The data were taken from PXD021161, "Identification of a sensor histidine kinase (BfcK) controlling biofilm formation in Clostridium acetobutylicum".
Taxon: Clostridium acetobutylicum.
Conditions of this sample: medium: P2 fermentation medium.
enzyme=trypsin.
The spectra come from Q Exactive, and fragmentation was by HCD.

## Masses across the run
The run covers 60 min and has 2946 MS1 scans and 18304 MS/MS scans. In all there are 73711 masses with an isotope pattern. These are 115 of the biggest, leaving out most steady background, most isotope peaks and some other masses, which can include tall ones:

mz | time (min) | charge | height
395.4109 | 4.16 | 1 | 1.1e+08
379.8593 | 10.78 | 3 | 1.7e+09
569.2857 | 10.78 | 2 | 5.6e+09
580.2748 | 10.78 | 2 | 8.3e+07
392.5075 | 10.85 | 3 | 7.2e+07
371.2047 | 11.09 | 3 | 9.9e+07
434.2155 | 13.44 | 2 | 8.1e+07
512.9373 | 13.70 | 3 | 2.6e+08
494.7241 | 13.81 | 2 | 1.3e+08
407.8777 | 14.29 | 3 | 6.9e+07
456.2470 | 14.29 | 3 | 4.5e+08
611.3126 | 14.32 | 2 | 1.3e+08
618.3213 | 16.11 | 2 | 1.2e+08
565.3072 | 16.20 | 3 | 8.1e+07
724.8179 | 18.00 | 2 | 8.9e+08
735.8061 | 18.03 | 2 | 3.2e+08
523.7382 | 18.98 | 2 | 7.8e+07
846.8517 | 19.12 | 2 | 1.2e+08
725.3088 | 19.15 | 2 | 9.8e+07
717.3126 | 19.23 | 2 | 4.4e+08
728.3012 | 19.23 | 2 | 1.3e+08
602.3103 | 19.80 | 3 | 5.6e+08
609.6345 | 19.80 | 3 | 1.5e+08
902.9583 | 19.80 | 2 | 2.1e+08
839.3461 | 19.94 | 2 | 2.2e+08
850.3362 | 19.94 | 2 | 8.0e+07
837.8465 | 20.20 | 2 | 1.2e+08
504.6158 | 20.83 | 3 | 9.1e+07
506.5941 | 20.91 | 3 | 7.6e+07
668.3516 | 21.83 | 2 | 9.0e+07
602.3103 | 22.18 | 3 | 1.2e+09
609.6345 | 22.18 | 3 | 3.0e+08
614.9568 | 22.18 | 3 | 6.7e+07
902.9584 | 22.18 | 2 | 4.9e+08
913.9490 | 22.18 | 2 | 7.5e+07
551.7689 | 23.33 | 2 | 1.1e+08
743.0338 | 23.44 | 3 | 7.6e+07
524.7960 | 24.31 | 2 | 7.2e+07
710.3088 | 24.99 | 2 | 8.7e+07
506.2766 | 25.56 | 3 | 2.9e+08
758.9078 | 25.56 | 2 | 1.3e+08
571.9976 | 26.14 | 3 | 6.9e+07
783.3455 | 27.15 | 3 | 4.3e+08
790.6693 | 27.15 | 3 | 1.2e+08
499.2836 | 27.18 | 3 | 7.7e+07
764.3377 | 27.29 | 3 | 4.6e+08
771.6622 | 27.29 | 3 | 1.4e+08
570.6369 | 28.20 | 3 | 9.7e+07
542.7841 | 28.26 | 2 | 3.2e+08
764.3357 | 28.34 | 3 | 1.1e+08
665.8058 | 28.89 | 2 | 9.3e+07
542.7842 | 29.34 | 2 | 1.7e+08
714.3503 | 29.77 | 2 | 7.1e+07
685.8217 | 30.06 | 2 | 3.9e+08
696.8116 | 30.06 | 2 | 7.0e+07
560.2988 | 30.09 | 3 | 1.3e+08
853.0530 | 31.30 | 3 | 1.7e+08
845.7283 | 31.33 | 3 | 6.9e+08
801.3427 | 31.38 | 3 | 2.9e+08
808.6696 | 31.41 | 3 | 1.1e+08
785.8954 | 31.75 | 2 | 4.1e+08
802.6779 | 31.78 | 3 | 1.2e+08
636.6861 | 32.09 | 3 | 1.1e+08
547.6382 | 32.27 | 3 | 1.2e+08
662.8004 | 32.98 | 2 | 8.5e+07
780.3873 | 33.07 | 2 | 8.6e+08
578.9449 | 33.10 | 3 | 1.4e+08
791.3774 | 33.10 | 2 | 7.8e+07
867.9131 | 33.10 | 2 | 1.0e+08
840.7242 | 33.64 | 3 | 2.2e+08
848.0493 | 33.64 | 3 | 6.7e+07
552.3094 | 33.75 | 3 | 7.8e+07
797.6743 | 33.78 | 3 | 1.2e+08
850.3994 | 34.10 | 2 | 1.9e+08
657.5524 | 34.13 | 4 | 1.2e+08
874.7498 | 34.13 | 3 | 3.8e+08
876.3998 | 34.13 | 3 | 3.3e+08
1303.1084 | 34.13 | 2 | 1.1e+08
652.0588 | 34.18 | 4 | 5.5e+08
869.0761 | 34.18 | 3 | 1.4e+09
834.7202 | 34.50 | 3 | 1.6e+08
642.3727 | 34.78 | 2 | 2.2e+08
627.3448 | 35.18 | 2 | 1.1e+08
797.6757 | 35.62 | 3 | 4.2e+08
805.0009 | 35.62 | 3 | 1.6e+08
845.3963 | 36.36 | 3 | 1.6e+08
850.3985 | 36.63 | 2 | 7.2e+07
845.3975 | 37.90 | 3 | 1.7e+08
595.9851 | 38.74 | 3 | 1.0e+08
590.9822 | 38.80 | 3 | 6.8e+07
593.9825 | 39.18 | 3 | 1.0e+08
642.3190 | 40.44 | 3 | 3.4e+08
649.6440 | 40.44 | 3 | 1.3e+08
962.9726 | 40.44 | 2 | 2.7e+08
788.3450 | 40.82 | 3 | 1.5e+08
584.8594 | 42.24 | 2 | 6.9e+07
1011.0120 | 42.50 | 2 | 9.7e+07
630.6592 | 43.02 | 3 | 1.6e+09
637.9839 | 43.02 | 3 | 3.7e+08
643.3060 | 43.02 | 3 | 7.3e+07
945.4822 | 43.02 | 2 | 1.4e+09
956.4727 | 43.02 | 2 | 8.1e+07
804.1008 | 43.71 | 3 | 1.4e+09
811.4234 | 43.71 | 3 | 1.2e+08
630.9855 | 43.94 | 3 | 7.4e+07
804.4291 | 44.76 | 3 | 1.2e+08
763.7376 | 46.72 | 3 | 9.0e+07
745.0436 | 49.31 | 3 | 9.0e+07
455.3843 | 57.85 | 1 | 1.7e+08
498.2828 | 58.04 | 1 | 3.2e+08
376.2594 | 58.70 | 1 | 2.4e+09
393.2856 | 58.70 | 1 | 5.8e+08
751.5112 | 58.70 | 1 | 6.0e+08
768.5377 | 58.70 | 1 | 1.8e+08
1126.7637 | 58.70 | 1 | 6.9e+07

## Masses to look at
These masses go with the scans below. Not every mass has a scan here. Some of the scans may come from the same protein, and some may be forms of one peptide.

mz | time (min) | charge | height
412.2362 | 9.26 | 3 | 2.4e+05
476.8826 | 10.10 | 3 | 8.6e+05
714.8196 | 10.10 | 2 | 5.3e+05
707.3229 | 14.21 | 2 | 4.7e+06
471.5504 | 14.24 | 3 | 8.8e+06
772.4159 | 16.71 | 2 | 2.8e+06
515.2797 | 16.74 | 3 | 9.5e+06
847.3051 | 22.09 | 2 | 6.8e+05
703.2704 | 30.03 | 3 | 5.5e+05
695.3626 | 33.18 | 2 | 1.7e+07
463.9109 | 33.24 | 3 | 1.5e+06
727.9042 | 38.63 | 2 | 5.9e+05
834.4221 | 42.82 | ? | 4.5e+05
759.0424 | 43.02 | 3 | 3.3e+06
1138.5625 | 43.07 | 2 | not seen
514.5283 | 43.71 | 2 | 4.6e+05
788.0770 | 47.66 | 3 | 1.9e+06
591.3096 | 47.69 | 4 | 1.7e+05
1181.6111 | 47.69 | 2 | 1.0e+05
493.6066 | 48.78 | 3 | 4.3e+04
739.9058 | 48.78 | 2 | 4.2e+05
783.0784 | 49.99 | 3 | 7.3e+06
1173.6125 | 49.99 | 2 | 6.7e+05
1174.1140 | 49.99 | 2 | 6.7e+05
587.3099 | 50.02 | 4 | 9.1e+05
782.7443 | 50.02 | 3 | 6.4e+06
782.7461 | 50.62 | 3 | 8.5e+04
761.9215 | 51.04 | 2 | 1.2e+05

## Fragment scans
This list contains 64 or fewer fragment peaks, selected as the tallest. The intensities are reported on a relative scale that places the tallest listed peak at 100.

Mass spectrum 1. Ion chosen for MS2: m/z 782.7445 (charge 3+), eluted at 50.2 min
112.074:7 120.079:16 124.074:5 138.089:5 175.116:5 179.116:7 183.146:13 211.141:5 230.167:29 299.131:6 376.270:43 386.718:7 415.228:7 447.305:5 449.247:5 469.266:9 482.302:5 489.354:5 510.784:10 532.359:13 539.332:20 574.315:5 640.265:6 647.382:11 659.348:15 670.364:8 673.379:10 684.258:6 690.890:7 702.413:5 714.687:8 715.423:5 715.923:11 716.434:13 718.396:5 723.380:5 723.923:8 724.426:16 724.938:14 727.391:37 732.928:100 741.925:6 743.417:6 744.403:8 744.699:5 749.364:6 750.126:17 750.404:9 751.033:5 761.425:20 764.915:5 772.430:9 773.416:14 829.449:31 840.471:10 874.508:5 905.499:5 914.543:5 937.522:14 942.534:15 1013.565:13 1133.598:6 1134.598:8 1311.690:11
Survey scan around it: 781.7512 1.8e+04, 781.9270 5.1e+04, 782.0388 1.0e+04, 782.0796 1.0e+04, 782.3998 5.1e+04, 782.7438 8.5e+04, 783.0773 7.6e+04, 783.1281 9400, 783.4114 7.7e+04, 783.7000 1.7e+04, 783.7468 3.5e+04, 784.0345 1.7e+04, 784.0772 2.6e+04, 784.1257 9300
Putative peptide: (tmt)-ENSVLGLATGGT(ph)PLGMYK(tmt) (prob. 0.95)
Protein: Glucosamine-6-phosphate deaminase (nagB, Q97MK9)
Assignments: cleaved tag (230.167), y1 (376.270), y6²⁺ (469.266), y7-H3PO4²⁺ (510.784), y2 (539.332), b4 (659.348), y3 (670.364), y4 (727.391), b5 (772.430), b6 (829.449), y5 (840.471), a7 (914.543), y6 (937.522), b7 (942.534), b8 (1013.565), y9-H3PO4 (1134.598), b12-H3PO4 (1311.690)

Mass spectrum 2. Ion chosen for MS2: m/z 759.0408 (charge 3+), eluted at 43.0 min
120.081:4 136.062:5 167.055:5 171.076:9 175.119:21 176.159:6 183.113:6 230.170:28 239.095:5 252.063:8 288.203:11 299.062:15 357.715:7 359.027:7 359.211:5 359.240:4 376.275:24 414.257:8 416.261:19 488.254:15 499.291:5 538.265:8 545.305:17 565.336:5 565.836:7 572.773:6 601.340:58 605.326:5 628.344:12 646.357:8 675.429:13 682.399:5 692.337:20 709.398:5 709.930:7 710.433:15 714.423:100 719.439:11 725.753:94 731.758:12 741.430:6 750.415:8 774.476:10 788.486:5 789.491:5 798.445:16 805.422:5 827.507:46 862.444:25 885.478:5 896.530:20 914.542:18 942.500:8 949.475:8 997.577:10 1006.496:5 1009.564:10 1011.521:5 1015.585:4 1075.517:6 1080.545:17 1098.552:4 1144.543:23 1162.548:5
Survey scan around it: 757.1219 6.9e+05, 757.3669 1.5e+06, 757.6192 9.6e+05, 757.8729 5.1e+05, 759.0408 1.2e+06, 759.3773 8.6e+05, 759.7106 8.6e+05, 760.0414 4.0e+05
Putative peptide: (tmt)-EEILLSTSS(ph)GSGLM(ox)EGAIR (prob. 0.85) / (tmt)-EEILLSTS(ph)SGSGLM(ox)EGAIR (prob. 0.10)
Positional isomers that this scan does not fully resolve.
Protein: Aminotransferase (CA_C0014, Q97N24)
Assignments (best match): y1 (175.119), cleaved tag (230.170), y2 (288.203), b1 (359.211), y3 (359.240), y4 (416.261), b2 (488.254), y11-H3PO4²⁺ (538.265), y5 (545.305), b3 (601.340), y6-CH4SO (628.344), y6 (692.337), b4 (714.423), y7-CH4SO (741.430), y8-CH4SO (798.445), y7 (805.422), b5 (827.507), y8 (862.444), y9-CH4SO (885.478), b6-H2O (896.530), b6 (914.542), y10-CH4SO (942.500), y9 (949.475), b7-H2O (997.577), y10 (1006.496), b7 (1015.585), y11-H3PO4 (1075.517), y12-H3PO4 (1162.548)

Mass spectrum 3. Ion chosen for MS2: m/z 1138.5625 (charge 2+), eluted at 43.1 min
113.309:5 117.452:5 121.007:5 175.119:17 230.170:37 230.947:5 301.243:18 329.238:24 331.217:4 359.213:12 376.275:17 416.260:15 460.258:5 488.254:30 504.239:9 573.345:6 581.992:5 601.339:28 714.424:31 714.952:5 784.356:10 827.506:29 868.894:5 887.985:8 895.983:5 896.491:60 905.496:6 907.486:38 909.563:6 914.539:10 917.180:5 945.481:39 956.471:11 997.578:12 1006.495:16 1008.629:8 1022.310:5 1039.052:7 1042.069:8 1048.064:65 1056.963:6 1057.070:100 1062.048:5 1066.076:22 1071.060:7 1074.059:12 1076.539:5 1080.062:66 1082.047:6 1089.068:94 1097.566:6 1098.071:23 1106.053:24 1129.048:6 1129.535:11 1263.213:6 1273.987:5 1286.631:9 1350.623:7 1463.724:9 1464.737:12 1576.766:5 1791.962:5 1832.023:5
Putative peptide: (tmt)-EEILLSTSS(ph)GSGLM(ox)EGAIR with an M+1 precursor (prob. 0.40) / (tmt)-EEILLST(ph)SSGSGLM(ox)EGAIR with an M+1 precursor (prob. 0.25) / (tmt)-EEILLSTS(ph)SGSGLM(ox)EGAIR with an M+1 precursor (prob. 0.25)
Positional isomers that this scan does not fully resolve.
Protein: Aminotransferase (CA_C0014, Q97N24)
Assignments (best match): y1 (175.119), cleaved tag (230.170), a1 (331.217), b1 (359.213), y4 (416.260), a2 (460.258), b2 (488.254), a3 (573.345), b3 (601.339), b4 (714.424), b5 (827.506), b6 (914.539), b7-H2O (997.578), y10 (1006.495), prec-H3PO4²⁺ (1089.068), prec-CH4SO²⁺ (1106.053), prec-H2O²⁺ (1129.048), prec-NH3²⁺ (1129.535), y14-H3PO4 (1350.623), y15-H3PO4 (1463.724), y15-H3PO4 13C (1464.737)

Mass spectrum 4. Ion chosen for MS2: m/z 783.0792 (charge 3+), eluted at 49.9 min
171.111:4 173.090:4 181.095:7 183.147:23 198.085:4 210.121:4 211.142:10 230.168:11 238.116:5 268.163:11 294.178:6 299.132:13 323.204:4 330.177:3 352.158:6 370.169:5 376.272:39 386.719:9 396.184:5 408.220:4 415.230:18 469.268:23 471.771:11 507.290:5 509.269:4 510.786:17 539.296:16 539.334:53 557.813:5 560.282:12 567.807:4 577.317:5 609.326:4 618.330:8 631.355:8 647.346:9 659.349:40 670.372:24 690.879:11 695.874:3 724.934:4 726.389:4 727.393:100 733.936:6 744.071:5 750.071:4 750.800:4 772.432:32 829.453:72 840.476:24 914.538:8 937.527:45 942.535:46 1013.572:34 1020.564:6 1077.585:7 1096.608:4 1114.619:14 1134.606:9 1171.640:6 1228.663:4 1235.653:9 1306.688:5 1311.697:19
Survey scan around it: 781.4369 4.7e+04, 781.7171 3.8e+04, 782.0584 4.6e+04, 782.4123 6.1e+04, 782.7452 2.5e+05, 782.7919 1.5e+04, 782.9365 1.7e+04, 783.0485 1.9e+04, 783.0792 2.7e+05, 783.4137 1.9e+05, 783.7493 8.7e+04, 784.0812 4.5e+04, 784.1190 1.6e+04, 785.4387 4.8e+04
Putative peptide: (tmt)-ENSVLGLATGGT(ph)PLGMYK(tmt) with an M+1 precursor (prob. 0.99)
Protein: Glucosamine-6-phosphate deaminase (nagB, Q97MK9)
Assignments: internal LG (171.111), internal AT (173.090), internal PL-CO (183.147), internal PL (211.142), cleaved tag (230.168), internal PLG (268.163), y1 (376.272), y6²⁺ (469.268), y7-H3PO4²⁺ (510.786), y8-H3PO4²⁺ (539.296), y2 (539.334), b3 (560.282), y9-H3PO4²⁺ (567.807), y10-H3PO4²⁺ (618.330), a4 (631.355), b4 (659.349), y3 (670.372), y4 (727.393), prec-H3PO4³⁺ (750.071), b5 (772.432), b6 (829.453), y5 (840.476), a7 (914.538), y6 (937.527), b7 (942.535), b8 (1013.572), y7-H3PO4 (1020.564), y8-H3PO4 (1077.585), b9-H2O (1096.608), b9 (1114.619), y9-H3PO4 (1134.606), b10 (1171.640), b11 (1228.663), y10-H3PO4 (1235.653), y11-H3PO4 (1306.688), b12-H3PO4 (1311.697)

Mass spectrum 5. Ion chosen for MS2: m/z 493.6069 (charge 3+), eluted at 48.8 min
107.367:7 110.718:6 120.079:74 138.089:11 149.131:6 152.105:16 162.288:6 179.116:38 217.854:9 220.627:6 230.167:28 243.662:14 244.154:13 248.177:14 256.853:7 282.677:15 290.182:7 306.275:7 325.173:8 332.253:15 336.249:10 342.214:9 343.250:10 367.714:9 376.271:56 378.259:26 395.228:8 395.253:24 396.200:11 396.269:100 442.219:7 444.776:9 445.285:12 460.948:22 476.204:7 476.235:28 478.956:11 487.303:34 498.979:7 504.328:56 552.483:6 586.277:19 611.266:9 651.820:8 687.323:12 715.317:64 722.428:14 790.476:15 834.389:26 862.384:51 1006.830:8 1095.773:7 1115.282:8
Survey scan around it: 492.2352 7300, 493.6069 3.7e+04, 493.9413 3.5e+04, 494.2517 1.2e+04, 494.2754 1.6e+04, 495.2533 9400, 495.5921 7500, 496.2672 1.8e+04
Putative peptide: (tmt)-LY(ph)EFIQK(tmt) (prob. 0.99)
Protein: Aminotransferase (CA_C0014, Q97N24)
Assignments: immonium F (120.079), cleaved tag (230.167), y2-NH3²⁺ (244.154), b1 (343.250), y1 (376.271), y2-NH3 (487.303), y2 (504.328), b2 (586.277), a3 (687.323), b3 (715.317), a4 (834.389), b4 (862.384)

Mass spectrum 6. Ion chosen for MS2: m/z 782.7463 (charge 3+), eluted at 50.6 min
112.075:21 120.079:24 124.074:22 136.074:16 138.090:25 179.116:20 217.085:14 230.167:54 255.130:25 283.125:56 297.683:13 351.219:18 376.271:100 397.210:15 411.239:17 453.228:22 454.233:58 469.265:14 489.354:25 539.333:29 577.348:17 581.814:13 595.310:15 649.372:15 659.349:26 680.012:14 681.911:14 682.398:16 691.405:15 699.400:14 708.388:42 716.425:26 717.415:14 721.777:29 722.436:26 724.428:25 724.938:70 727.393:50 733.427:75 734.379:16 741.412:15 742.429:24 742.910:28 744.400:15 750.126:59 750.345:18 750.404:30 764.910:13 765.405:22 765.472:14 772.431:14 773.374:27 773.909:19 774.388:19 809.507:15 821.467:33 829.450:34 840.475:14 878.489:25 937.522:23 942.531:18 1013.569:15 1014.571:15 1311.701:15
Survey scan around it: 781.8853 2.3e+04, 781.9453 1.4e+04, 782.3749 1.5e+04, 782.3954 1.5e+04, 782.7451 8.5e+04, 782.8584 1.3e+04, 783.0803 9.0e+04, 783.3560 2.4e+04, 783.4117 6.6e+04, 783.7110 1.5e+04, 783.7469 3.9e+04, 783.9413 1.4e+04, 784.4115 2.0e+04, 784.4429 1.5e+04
Same precursor as scan 1 and at about the same time. The peaks in common include scan 1's b7, b8, y1, y2, y4, y5, y6 and y6²⁺.
Putative peptide: (tmt)-ENSVLGLATGGT(ph)PLGMYK(tmt) (prob. 0.65) / (tmt)-ENSVLGLAT(ph)GGTPLGMYK(tmt) (prob. 0.35)
Positional isomers that this scan does not fully resolve.
Protein: Glucosamine-6-phosphate deaminase (nagB, Q97MK9)
Assignments (best match): immonium Y (136.074), cleaved tag (230.167), y1 (376.271), y6²⁺ (469.265), y2 (539.333), b4 (659.349), y4 (727.393), b5 (772.431), b6 (829.450), y5 (840.475), y6 (937.522), b7 (942.531), b8 (1013.569), b8 13C (1014.571), b12-H3PO4 (1311.701)

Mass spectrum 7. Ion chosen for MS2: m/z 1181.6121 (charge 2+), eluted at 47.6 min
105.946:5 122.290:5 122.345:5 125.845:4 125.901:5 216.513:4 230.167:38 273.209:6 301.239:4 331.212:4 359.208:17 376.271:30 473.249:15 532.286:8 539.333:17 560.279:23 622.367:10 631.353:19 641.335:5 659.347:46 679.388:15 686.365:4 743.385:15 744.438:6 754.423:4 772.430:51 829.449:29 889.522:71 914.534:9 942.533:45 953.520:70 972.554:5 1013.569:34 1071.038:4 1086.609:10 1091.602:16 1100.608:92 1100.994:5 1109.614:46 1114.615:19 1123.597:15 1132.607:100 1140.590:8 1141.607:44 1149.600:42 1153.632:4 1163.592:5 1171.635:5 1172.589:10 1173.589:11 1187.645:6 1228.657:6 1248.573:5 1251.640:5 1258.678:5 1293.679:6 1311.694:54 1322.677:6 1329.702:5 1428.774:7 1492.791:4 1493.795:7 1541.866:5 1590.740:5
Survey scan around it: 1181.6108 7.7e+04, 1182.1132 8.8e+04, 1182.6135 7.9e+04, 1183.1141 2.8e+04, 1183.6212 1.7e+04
Relative to scan 1, the neutral mass is about 16.00 Da heavier. Shared peaks include scan 1's b4, b5, b6, b7, b8, y1 and y2. Shifted by that mass: that scan's y3 to 686.365, y4 to 743.385, y6 to 953.520.
Putative peptide: (tmt)-ENSVLGLATGGT(ph)PLGM(ox)YK(tmt) (prob. 0.99)
Protein: Glucosamine-6-phosphate deaminase (nagB, Q97MK9)
Assignments: cleaved tag (230.167), a1 (331.212), b1 (359.208), y1 (376.271), b2 (473.249), a3 (532.286), y2 (539.333), b3 (560.279), y3-CH4SO (622.367), a4 (631.353), b4-H2O (641.335), b4 (659.347), y4-CH4SO (679.388), y3 (686.365), y4 (743.385), a5 (744.438), b5-H2O (754.423), b5 (772.430), b6 (829.449), y6-CH4SO (889.522), a7 (914.534), b7 (942.533), y6 (953.520), b8 (1013.569), b9 (1114.615), prec-H3PO4²⁺ (1132.607), prec-CH4SO²⁺ (1149.600), b10-H2O (1153.632), b10 (1171.635), prec-H2O²⁺ (1172.589), b11 (1228.657), y9 (1248.573), y10-H3PO4 (1251.640), b12-H3PO4 (1311.694), y11-H3PO4 (1322.677), y13-H3PO4 (1492.791), y13-H3PO4 13C (1493.795)

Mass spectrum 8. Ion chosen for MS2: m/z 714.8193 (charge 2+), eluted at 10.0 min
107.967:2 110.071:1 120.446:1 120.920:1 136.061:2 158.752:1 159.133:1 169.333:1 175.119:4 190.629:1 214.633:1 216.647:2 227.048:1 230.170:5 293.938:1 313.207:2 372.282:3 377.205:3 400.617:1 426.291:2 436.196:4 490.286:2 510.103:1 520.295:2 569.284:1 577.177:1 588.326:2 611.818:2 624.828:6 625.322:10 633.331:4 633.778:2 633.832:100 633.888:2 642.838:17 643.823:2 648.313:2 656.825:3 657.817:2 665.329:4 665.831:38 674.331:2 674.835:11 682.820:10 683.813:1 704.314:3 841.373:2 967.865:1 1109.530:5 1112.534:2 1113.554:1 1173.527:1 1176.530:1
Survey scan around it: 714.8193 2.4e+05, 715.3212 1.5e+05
Putative peptide: (tmt)-M(ox)IHGQT(ph)C(cam)TR (prob. 0.95)
Protein: PTS system, fructose(Mannose)-specific IIB (CA_C1458, Q97J28)
Assignments: immonium H (110.071), y1 (175.119), cleaved tag (230.170), b1 (377.205), b2-CH4SO (426.291), y3 (436.196), b2 (490.286), prec-H3PO4²⁺ (665.831), prec-CH4SO²⁺ (682.820), y6-H3PO4 (704.314), y7-H3PO4 (841.373)

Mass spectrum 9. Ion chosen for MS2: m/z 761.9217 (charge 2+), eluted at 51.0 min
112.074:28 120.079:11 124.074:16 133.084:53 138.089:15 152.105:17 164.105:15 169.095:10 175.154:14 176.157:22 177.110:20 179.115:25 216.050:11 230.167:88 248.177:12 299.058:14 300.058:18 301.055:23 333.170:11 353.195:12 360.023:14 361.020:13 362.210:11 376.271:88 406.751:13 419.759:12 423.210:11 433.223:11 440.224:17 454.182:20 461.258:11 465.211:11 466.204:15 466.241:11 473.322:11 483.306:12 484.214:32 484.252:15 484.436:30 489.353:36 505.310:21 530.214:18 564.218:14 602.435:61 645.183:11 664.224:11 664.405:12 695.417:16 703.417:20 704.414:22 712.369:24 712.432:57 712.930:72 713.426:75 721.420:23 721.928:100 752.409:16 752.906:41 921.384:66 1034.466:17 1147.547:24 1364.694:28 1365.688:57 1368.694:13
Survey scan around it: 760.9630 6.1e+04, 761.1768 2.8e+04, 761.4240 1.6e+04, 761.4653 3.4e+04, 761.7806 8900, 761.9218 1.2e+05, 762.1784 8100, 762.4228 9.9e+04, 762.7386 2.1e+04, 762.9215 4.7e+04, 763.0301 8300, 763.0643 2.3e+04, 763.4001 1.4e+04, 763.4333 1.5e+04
Putative peptide: (tmt)-GY(ph)YLDLLK(tmt) (prob. 0.95)
Protein: Aminotransferase (CA_C0014, Q97N24)
Assignments: cleaved tag (230.167), y1 (376.271), y2 (489.353), b2 (530.214), y3 (602.435), prec-H2O²⁺ (752.906), b5 (921.384), b6 (1034.466), b7 (1147.547)

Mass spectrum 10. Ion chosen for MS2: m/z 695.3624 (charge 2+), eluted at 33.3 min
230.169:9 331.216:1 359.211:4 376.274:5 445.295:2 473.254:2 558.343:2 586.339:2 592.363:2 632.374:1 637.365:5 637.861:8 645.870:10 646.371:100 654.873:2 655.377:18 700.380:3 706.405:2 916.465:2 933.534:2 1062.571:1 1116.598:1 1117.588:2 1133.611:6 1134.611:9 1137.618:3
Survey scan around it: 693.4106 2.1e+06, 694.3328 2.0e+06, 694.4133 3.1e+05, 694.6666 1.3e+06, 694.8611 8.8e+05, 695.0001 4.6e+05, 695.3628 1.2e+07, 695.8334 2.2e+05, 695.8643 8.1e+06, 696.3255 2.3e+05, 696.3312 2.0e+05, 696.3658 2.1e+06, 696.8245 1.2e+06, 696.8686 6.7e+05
Putative peptide: (tmt)-ENLNFS(ph)K(tmt) (prob. 0.99)
Protein: Glucosamine-6-phosphate deaminase (nagB, Q97MK9)
Assignments: cleaved tag (230.169), a1 (331.216), b1 (359.211), y1 (376.274), y2-H3PO4 (445.295), b2 (473.254), a3 (558.343), b3 (586.339), y3-H3PO4 (592.363), prec-H3PO4²⁺ (646.371), b4 (700.380), y4-H3PO4 (706.405), b6-H3PO4 (916.465), y6-H3PO4 (933.534)

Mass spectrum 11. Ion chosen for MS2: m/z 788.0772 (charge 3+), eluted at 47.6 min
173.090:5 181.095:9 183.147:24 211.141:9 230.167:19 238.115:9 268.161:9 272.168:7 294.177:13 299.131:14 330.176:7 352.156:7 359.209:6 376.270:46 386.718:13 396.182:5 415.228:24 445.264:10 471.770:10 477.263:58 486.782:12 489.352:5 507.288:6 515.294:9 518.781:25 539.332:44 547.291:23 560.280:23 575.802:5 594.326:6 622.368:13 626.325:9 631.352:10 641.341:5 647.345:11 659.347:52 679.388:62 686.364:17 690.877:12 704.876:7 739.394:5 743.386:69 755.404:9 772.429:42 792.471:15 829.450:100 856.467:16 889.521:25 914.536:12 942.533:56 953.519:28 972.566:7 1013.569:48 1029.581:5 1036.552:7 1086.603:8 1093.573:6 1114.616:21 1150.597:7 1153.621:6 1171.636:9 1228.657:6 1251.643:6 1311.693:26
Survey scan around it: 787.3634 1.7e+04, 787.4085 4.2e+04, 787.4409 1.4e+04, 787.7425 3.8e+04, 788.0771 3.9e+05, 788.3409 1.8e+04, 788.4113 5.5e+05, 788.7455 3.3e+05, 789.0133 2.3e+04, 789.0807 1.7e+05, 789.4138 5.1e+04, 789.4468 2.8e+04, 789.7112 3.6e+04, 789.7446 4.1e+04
The same neutral mass as scan 7, in a different charge state and at about the same time. The peaks in common include scan 7's b9, b10, b11, y1, y2, y3, y4 and y6.
Putative peptide: (tmt)-ENSVLGLATGGT(ph)PLGM(ox)YK(tmt) (prob. 0.99)
Protein: Glucosamine-6-phosphate deaminase (nagB, Q97MK9)
Assignments: internal AT (173.090), internal PL-CO (183.147), internal PL (211.141), cleaved tag (230.167), internal PLG (268.161), b1 (359.209), y1 (376.270), y6-CH4SO²⁺ (445.264), y6²⁺ (477.263), y7-H3PO4²⁺ (518.781), y2 (539.332), y8-H3PO4²⁺ (547.291), b3 (560.280), y9-H3PO4²⁺ (575.802), y3-CH4SO (622.368), y10-H3PO4²⁺ (626.325), a4 (631.352), b4-H2O (641.341), b4 (659.347), y4-CH4SO (679.388), y3 (686.364), y4 (743.386), prec-H3PO4³⁺ (755.404), b5 (772.429), y5-CH4SO (792.471), b6 (829.450), y5 (856.467), y6-CH4SO (889.521), a7 (914.536), b7 (942.533), y6 (953.519), b8 (1013.569), y7-H3PO4 (1036.552), y8-H3PO4 (1093.573), b9 (1114.616), y9-H3PO4 (1150.597), b10-H2O (1153.621), b10 (1171.636), b11 (1228.657), y10-H3PO4 (1251.643), b12-H3PO4 (1311.693)

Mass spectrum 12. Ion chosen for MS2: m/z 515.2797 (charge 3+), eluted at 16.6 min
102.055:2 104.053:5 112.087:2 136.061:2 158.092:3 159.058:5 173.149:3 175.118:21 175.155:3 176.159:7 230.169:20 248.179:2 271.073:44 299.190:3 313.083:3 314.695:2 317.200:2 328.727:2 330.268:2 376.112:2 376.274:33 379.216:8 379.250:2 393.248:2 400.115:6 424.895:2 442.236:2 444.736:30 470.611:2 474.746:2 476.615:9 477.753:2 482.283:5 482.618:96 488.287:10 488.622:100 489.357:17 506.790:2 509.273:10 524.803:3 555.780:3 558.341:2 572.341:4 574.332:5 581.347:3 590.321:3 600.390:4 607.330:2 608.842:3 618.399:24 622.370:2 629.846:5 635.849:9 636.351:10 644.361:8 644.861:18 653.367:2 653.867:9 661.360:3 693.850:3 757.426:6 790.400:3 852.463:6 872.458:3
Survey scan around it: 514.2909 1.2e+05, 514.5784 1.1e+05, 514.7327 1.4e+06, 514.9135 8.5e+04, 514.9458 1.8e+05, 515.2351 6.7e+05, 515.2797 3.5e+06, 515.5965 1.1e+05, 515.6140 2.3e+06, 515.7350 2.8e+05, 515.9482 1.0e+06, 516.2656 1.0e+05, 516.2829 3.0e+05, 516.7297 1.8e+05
Putative peptide: (tmt)-S(ph)K(tmt)EASSLQR (prob. 0.99)
Protein: Aminotransferase (CA_C0014, Q97N24)
Assignments: immonium E (102.055), immonium R-NH3 (112.087), y1-NH3 (158.092), y1 (175.118), cleaved tag (230.169), b2-H3PO4²⁺ (328.727), b3-H3PO4²⁺ (393.248), b3²⁺ (442.236), b4²⁺ (477.753), prec-H3PO4³⁺ (482.618), prec-H2O³⁺ (509.273), b6-H2O²⁺ (555.780), internal K(tmt)EA (558.341), b7-H3PO4²⁺ (572.341), y8²⁺ (574.332), y5 (590.321), y6 (661.360), y7 (790.400)

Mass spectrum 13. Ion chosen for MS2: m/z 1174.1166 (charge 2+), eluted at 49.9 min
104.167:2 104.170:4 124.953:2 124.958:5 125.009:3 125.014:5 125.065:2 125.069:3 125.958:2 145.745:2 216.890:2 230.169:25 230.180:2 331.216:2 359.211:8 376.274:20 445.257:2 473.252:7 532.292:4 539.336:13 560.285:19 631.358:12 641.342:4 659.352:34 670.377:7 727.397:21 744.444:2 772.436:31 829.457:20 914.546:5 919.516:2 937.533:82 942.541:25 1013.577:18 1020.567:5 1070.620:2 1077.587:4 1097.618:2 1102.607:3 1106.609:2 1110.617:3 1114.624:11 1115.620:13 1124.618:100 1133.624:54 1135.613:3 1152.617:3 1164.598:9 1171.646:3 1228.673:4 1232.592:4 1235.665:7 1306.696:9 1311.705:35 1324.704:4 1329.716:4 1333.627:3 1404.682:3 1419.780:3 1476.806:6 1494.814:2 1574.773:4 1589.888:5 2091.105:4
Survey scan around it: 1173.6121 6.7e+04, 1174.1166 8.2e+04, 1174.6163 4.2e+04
Putative peptide: (tmt)-ENSVLGLATGGT(ph)PLGMYK(tmt) with an M+1 precursor (prob. 0.99)
Protein: Glucosamine-6-phosphate deaminase (nagB, Q97MK9)
Assignments: cleaved tag (230.169), a1 (331.216), b1 (359.211), y1 (376.274), a2 (445.257), b2 (473.252), a3 (532.292), y2 (539.336), b3 (560.285), a4 (631.358), b4-H2O (641.342), b4 (659.352), y3 (670.377), y4 (727.397), a5 (744.444), b5 (772.436), b6 (829.457), a7 (914.546), y6 (937.533), b7 (942.541), b8 (1013.577), y7-H3PO4 (1020.567), y8-H3PO4 (1077.587), b9 (1114.624), b9 13C (1115.620), prec-H3PO4²⁺ (1124.618), prec-H2O²⁺ (1164.598), b10 (1171.646), b11 (1228.673), y9 (1232.592), y10-H3PO4 (1235.665), y11-H3PO4 (1306.696), b12-H3PO4 (1311.705), y10 (1333.627), y11 (1404.682), y12-H3PO4 (1419.780), y13-H3PO4 (1476.806), y13 (1574.773), y14-H3PO4 (1589.888)

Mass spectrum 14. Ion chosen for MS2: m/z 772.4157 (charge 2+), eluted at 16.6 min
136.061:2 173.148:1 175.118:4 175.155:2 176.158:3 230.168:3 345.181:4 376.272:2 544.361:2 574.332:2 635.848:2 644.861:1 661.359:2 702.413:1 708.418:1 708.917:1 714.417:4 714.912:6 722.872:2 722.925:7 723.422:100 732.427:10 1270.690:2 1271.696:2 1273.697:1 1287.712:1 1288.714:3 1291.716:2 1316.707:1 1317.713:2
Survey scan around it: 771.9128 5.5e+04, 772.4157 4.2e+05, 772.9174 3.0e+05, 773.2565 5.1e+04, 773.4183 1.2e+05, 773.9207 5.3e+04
The same neutral mass as scan 12, in a different charge state and at about the same time. The peaks in common include scan 12's y1, y6 and y8²⁺.
Putative peptide: (tmt)-S(ph)K(tmt)EASSLQR (prob. 0.90)
Protein: Aminotransferase (CA_C0014, Q97N24)
Assignments: y1 (175.118), cleaved tag (230.168), y8²⁺ (574.332), y6 (661.359), prec-H3PO4²⁺ (723.422)

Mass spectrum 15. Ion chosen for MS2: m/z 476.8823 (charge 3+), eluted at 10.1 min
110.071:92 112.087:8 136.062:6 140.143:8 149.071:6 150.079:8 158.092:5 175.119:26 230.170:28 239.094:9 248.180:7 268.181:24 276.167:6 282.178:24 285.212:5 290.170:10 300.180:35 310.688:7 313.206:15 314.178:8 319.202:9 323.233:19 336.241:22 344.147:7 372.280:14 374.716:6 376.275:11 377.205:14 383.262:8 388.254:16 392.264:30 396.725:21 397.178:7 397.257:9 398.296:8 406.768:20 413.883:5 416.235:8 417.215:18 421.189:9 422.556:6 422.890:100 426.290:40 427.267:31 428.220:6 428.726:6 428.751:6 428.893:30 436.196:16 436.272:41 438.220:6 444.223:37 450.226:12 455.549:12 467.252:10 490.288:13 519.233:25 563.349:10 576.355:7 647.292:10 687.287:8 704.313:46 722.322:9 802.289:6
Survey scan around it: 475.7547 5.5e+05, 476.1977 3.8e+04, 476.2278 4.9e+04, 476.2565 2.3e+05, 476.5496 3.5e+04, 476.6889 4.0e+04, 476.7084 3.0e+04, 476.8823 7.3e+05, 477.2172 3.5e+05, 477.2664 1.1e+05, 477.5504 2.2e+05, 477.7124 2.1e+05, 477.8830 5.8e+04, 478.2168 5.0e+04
The same neutral mass as scan 8, at another charge and at about the same time. Shared peaks include that scan's b1, b2, y1 and y3.
Putative peptide: (tmt)-M(ox)IHGQT(ph)C(cam)TR (prob. 0.98)
Protein: PTS system, fructose(Mannose)-specific IIB (CA_C1458, Q97J28)
Assignments: immonium H (110.071), immonium R-NH3 (112.087), y1-NH3 (158.092), y1 (175.119), cleaved tag (230.170), y2 (276.167), b3²⁺ (314.178), b1 (377.205), y7-H3PO4²⁺ (421.189), b2-CH4SO (426.290), y3 (436.196), prec-H3PO4³⁺ (444.223), prec-CH4SO³⁺ (455.549), b2 (490.288), y4-H3PO4 (519.233), b3-CH4SO (563.349), y5-H3PO4 (647.292), y6-H3PO4 (704.313), y6 (802.289)

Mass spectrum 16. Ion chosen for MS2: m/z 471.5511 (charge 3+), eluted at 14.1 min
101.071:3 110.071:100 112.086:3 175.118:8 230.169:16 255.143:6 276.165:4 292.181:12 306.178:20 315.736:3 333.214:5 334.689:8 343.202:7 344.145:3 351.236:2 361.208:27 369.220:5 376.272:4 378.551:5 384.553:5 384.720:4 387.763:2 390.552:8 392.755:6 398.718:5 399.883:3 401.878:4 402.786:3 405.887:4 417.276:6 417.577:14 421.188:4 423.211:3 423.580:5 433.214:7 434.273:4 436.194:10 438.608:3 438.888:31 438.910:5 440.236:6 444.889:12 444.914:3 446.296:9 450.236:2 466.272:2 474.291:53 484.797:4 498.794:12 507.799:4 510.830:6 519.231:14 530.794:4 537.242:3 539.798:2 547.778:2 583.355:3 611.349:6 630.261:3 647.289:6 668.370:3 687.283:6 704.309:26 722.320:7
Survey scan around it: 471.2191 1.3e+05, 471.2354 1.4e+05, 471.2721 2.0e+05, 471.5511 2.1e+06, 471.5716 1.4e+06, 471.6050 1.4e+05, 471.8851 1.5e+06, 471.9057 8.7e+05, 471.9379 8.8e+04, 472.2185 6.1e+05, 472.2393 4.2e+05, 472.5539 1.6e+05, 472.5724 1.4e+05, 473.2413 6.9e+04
Compared with scan 8, this peptide measures about 15.99 Da lighter. The peaks in common include scan 8's y1 and y3. Shifted by that mass: scan 8's b1 to 361.208, b2 to 474.291.
Putative peptide: (tmt)-MIHGQT(ph)C(cam)TR (prob. 0.99)
Protein: PTS system, fructose(Mannose)-specific IIB (CA_C1458, Q97J28)
Assignments: immonium Q (101.071), immonium H (110.071), immonium R-NH3 (112.086), y1 (175.118), cleaved tag (230.169), y2 (276.165), b3²⁺ (306.178), a1 (333.214), b4²⁺ (334.689), b1 (361.208), b5²⁺ (398.718), y7-H3PO4²⁺ (421.188), y3 (436.194), prec-H3PO4³⁺ (438.888), b6-H3PO4²⁺ (440.236), a2 (446.296), b2 (474.291), y4-H3PO4 (519.231), a3 (583.355), b3 (611.349), y5-H3PO4 (647.289), b4 (668.370), y6-H3PO4 (704.309)

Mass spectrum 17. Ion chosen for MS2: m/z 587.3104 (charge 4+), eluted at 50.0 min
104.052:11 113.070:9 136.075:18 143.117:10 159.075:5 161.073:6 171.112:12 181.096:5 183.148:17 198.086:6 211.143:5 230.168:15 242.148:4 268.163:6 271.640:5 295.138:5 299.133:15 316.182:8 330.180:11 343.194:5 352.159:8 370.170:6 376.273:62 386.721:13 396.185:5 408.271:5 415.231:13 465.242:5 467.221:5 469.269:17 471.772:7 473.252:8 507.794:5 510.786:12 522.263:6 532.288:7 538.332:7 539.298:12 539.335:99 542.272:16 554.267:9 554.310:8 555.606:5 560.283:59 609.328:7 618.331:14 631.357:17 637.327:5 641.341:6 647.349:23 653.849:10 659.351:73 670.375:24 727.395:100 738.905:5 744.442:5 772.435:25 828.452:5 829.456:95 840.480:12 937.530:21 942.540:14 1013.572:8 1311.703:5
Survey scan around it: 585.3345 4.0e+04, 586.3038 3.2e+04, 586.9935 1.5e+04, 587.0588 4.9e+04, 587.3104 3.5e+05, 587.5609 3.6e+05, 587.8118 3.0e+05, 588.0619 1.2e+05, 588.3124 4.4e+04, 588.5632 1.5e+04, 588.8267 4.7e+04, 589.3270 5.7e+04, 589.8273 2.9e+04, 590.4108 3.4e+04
Same neutral mass as scan 1, in a different charge state and at about the same time. Recurring here: that scan's b8, y1, y2, y3, y4, y5, y6 and y6²⁺.
Putative peptide: (tmt)-ENSVLGLATGGT(ph)PLGMYK(tmt) (prob. 0.95)
Protein: Glucosamine-6-phosphate deaminase (nagB, Q97MK9)
Assignments: immonium M (104.052), immonium Y (136.075), internal LG-CO (143.117), internal TG (159.075), internal LG (171.112), internal PL-CO (183.148), internal PL (211.143), cleaved tag (230.168), internal GLA (242.148), internal PLG (268.163), internal GLAT (343.194), y1 (376.273), y6²⁺ (469.269), b2 (473.252), y7-H3PO4²⁺ (510.786), a3 (532.288), y8-H3PO4²⁺ (539.298), y2 (539.335), b3-H2O (542.272), b3 (560.283), y10-H3PO4²⁺ (618.331), a4 (631.357), b4-H2O (641.341), y11-H3PO4²⁺ (653.849), b4 (659.351), y3 (670.375), y4 (727.395), y13-H3PO4²⁺ (738.905), a5 (744.442), b5 (772.435), b6 (829.456), y5 (840.480), y6 (937.530), b7 (942.540), b8 (1013.572), b12-H3PO4 (1311.703)

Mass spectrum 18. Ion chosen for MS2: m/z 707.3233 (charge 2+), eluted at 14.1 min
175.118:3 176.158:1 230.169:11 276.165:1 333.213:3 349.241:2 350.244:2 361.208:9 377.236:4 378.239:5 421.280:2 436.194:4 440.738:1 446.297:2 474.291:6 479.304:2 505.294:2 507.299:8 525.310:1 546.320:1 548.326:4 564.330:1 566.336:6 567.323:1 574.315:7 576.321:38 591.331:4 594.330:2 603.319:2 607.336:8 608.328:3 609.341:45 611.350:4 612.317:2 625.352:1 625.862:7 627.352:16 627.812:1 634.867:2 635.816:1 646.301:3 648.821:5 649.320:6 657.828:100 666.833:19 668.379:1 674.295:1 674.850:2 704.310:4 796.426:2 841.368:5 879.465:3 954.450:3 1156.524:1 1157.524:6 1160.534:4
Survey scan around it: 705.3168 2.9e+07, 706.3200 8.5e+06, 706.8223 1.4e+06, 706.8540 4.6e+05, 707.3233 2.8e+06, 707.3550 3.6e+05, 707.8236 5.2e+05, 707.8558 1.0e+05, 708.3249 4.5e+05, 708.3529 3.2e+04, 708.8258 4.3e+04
Putative peptide: (tmt)-MIHGQT(ph)C(cam)TR with an M+1 precursor (prob. 0.98)
Protein: PTS system, fructose(Mannose)-specific IIB (CA_C1458, Q97J28)
Assignments: y1 (175.118), cleaved tag (230.169), y2 (276.165), a1 (333.213), b1 (361.208), y3 (436.194), a2 (446.297), b2 (474.291), b3 (611.350), prec-H3PO4²⁺ (657.828), y6-H3PO4 (704.310), b5 (796.426), y7-H3PO4 (841.368), b6-H3PO4 (879.465), y8-H3PO4 (954.450)

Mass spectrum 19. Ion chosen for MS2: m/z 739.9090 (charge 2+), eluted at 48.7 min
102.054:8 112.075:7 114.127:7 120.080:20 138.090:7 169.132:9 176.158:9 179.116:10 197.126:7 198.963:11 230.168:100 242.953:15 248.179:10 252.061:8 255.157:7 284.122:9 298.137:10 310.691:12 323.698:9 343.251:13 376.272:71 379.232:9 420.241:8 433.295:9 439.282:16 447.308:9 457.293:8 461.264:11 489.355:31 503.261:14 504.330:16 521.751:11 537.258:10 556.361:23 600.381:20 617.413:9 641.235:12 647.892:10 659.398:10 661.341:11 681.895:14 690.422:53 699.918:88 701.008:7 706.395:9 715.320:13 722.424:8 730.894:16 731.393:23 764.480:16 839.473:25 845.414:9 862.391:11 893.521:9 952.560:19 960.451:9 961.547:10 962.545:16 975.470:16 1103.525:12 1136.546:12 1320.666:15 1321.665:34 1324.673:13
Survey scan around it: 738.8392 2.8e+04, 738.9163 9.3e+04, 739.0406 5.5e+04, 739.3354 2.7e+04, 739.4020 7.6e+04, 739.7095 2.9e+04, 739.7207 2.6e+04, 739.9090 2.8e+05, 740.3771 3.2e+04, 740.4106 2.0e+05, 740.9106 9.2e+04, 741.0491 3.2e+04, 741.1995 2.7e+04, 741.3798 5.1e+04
Same neutral mass as scan 5, in a different charge state and at about the same time. Shared peaks include scan 5's b1, b3, b4, y1 and y2.
Putative peptide: (tmt)-LY(ph)EFIQK(tmt) (prob. 0.99)
Protein: Aminotransferase (CA_C0014, Q97N24)
Assignments: immonium E (102.054), immonium F (120.080), cleaved tag (230.168), b1 (343.251), y1 (376.272), y2 (504.330), y3-NH3 (600.381), y3 (617.413), b3 (715.320), prec-H2O²⁺ (730.894), prec-NH3²⁺ (731.393), y4 (764.480), b4 (862.391), y5 (893.521), b5 (975.470), b6 (1103.525), y6 (1136.546)

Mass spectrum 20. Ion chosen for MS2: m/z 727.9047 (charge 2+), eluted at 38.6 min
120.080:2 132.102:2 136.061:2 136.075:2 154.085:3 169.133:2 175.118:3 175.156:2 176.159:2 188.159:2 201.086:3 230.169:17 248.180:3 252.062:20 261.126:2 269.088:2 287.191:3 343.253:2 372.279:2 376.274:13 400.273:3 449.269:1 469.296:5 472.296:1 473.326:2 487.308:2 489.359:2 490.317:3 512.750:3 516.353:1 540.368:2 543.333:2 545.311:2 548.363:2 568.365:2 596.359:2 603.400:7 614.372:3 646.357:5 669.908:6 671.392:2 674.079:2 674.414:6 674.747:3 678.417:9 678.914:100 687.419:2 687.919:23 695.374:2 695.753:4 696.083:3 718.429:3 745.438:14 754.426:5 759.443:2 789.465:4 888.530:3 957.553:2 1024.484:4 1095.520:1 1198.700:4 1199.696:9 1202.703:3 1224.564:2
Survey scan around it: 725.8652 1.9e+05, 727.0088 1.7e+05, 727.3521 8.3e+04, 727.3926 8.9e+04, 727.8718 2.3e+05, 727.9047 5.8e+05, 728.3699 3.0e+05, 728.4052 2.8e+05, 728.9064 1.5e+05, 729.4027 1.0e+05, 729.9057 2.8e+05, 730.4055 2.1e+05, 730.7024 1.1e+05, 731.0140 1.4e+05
Putative peptide: (tmt)-GIS(ph)VADLNK(tmt) (prob. 0.99)
Protein: Aminotransferase (CA_C0014, Q97N24)
Assignments: cleaved tag (230.169), b1 (287.191), a2 (372.279), y1 (376.274), b2 (400.273), b3-H3PO4 (469.296), y2 (490.317), b4-H3PO4 (568.365), y3 (603.400), prec-H3PO4²⁺ (678.914), y4 (718.429), b6-H3PO4 (754.426), y5 (789.465), y6 (888.530), y7-H3PO4 (957.553)

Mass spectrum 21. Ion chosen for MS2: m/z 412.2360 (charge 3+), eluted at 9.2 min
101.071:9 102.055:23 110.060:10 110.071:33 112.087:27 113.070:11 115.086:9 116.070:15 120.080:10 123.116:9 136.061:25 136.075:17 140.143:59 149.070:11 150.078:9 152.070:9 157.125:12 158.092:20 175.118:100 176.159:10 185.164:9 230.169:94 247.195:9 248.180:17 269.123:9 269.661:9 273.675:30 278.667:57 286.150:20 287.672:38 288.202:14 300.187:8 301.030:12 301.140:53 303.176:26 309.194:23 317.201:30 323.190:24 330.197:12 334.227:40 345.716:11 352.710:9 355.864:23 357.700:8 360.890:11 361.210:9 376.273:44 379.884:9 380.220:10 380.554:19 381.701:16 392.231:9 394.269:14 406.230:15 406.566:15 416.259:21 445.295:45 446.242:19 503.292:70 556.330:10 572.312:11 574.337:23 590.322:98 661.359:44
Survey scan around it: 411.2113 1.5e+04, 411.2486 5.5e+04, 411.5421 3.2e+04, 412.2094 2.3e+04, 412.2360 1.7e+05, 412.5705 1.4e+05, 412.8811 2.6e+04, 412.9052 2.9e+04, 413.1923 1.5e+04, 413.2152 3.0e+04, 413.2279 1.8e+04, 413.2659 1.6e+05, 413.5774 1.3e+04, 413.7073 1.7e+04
Against scan 12, the neutral mass is about 309.13 Da lighter. Recurring here: scan 12's y1, y5 and y6. Moved by the same mass, divided by the ion's charge: that scan's b3²⁺ to 287.672, b4²⁺ to 323.190.
Putative peptide: SK(tmt)EASSLQR (prob. 0.99)
Protein: Aminotransferase (CA_C0014, Q97N24)
Assignments: immonium Q (101.071), immonium E (102.055), immonium R-NH3 (112.087), y1-NH3 (158.092), y1 (175.118), cleaved tag (230.169), b3-H2O²⁺ (278.667), y2-NH3 (286.150), b3²⁺ (287.672), y2 (303.176), b4²⁺ (323.190), b5-H2O²⁺ (357.700), prec-H2O³⁺ (406.230), prec-H2O³⁺ 13C (406.566), y3 (416.259), b2 (445.295), y4 (503.292), b3-H2O (556.330), y5-H2O (572.312), b3 (574.337), y5 (590.322), y6 (661.359)

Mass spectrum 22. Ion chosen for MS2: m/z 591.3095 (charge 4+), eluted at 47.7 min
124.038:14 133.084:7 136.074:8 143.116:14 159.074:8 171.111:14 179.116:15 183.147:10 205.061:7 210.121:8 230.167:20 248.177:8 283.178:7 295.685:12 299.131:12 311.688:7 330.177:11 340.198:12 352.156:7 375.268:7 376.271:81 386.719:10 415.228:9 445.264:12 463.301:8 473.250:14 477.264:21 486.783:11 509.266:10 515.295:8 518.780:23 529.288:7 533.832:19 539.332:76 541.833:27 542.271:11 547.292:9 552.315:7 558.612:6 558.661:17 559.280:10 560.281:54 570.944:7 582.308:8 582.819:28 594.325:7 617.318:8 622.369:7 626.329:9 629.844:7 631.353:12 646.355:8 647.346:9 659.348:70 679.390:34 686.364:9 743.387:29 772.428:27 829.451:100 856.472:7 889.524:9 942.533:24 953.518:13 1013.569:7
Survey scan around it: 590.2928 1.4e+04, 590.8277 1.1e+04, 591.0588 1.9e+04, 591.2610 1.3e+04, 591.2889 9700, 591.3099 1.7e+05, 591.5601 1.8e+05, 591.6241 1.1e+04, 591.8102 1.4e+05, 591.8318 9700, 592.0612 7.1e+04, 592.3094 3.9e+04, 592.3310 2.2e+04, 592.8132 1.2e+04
The same neutral mass as scan 7, in a different charge state and at about the same time. The peaks in common include that scan's b6, b7, b8, y1, y2, y3, y4 and y6.
Putative peptide: (tmt)-ENSVLGLATGGT(ph)PLGM(ox)YK(tmt) (prob. 0.98)
Protein: Glucosamine-6-phosphate deaminase (nagB, Q97MK9)
Assignments: immonium Y (136.074), internal LG-CO (143.116), internal TG (159.074), internal LG (171.111), internal GM(ox) (205.061), cleaved tag (230.167), y1 (376.271), y6-CH4SO²⁺ (445.264), b2 (473.250), y6²⁺ (477.264), y7-H3PO4²⁺ (518.780), y2 (539.332), b3-H2O (542.271), y8-H3PO4²⁺ (547.292), b3 (560.281), y3-CH4SO (622.369), y10-H3PO4²⁺ (626.329), a4 (631.353), b4 (659.348), y4-CH4SO (679.390), y3 (686.364), y4 (743.387), b5 (772.428), b6 (829.451), y5 (856.472), y6-CH4SO (889.524), b7 (942.533), y6 (953.518), b8 (1013.569)

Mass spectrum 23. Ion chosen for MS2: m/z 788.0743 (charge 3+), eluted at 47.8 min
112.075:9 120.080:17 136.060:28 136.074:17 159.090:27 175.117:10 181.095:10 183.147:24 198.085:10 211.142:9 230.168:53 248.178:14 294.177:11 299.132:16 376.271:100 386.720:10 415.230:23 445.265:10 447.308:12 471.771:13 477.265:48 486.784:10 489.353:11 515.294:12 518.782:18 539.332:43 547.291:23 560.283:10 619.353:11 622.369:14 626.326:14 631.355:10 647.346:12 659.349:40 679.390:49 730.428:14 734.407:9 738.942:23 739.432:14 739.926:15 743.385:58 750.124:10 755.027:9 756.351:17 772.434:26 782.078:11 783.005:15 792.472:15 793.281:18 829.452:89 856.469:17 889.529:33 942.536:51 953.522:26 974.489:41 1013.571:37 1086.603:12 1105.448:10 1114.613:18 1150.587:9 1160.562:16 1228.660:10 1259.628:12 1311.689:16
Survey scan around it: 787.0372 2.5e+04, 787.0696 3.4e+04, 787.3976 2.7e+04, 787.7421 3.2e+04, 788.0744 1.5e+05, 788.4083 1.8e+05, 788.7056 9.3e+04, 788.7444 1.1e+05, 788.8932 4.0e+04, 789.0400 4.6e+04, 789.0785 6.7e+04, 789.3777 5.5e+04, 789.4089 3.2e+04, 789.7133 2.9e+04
Same neutral mass as scan 22, at another charge and at about the same time. Shared peaks include scan 22's b7, b8, y1, y2, y4, y5, y6 and y6²⁺.
Putative peptide: (tmt)-ENSVLGLATGGT(ph)PLGM(ox)YK(tmt) (prob. 0.99)
Protein: Glucosamine-6-phosphate deaminase (nagB, Q97MK9)
Assignments: immonium Y (136.074), internal PL-CO (183.147), internal PL (211.142), cleaved tag (230.168), y1 (376.271), y6-CH4SO²⁺ (445.265), y6²⁺ (477.265), y7-H3PO4²⁺ (518.782), y2 (539.332), y8-H3PO4²⁺ (547.291), b3 (560.283), y3-CH4SO (622.369), y10-H3PO4²⁺ (626.326), a4 (631.355), b4 (659.349), y4-CH4SO (679.390), y4 (743.385), b5 (772.434), y5-CH4SO (792.472), b6 (829.452), y5 (856.469), y6-CH4SO (889.529), b7 (942.536), y6 (953.522), b8 (1013.571), b9 (1114.613), b11 (1228.660), b12-H3PO4 (1311.689)

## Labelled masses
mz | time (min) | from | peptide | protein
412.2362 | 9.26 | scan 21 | SK(tmt)EASSLQR | Aminotransferase (Q97N24)
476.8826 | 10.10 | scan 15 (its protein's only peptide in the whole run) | (tmt)-M(ox)IHGQT(ph)C(cam)TR | PTS system, fructose(Mannose)-specific IIB (Q97J28) (rests on one peptide)
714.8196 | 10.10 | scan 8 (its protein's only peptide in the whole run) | (tmt)-M(ox)IHGQT(ph)C(cam)TR | PTS system, fructose(Mannose)-specific IIB (Q97J28) (rests on one peptide)
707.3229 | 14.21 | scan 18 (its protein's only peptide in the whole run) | (tmt)-MIHGQT(ph)C(cam)TR with an M+1 precursor | PTS system, fructose(Mannose)-specific IIB (Q97J28) (rests on one peptide)
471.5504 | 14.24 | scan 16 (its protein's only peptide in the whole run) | (tmt)-MIHGQT(ph)C(cam)TR | PTS system, fructose(Mannose)-specific IIB (Q97J28) (rests on one peptide)
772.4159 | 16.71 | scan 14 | (tmt)-S(ph)K(tmt)EASSLQR | Aminotransferase (Q97N24)
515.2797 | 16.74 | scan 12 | (tmt)-S(ph)K(tmt)EASSLQR | Aminotransferase (Q97N24)
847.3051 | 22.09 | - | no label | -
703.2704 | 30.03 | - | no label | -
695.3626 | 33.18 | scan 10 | (tmt)-ENLNFS(ph)K(tmt) | nagB
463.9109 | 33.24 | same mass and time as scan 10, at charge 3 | (tmt)-ENLNFS(ph)K(tmt) | nagB
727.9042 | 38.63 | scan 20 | (tmt)-GIS(ph)VADLNK(tmt) | Aminotransferase (Q97N24)
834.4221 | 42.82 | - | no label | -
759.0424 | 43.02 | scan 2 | (tmt)-EEILLSTSS(ph)GSGLM(ox)EGAIR (site uncertain) | Aminotransferase (Q97N24)
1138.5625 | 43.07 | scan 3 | (tmt)-EEILLSTSS(ph)GSGLM(ox)EGAIR with an M+1 precursor (site uncertain) | Aminotransferase (Q97N24)
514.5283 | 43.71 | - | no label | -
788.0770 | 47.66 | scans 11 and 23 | (tmt)-ENSVLGLATGGT(ph)PLGM(ox)YK(tmt) | nagB
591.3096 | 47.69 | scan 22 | (tmt)-ENSVLGLATGGT(ph)PLGM(ox)YK(tmt) | nagB
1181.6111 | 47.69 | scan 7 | (tmt)-ENSVLGLATGGT(ph)PLGM(ox)YK(tmt) | nagB
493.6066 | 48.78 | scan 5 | (tmt)-LY(ph)EFIQK(tmt) | Aminotransferase (Q97N24)
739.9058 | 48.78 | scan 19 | (tmt)-LY(ph)EFIQK(tmt) | Aminotransferase (Q97N24)
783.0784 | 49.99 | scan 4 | (tmt)-ENSVLGLATGGT(ph)PLGMYK(tmt) with an M+1 precursor | nagB
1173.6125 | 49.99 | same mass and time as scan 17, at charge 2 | (tmt)-ENSVLGLATGGT(ph)PLGMYK(tmt) | nagB
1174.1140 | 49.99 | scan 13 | (tmt)-ENSVLGLATGGT(ph)PLGMYK(tmt) with an M+1 precursor | nagB
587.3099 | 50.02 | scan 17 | (tmt)-ENSVLGLATGGT(ph)PLGMYK(tmt) | nagB
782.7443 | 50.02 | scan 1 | (tmt)-ENSVLGLATGGT(ph)PLGMYK(tmt) | nagB
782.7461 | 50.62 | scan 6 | (tmt)-ENSVLGLATGGT(ph)PLGMYK(tmt) (site uncertain) | nagB
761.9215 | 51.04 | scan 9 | (tmt)-GY(ph)YLDLLK(tmt) | Aminotransferase (Q97N24)

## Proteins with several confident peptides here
- Scans 1, 4, 6, 7, 10, 11, 13, 17, 22 and 23: 2 peptides of Glucosamine-6-phosphate deaminase (nagB, Q97MK9). These scans cover residues 28-45 and 54-60 of its 241 residues.
- Scans 2, 3, 5, 9, 12, 14, 19, 20 and 21: 5 peptides of Aminotransferase (CA_C0014, Q97N24). These scans cover residues 30-38, 52-70, 215-229 and 301-309 of its 356 residues.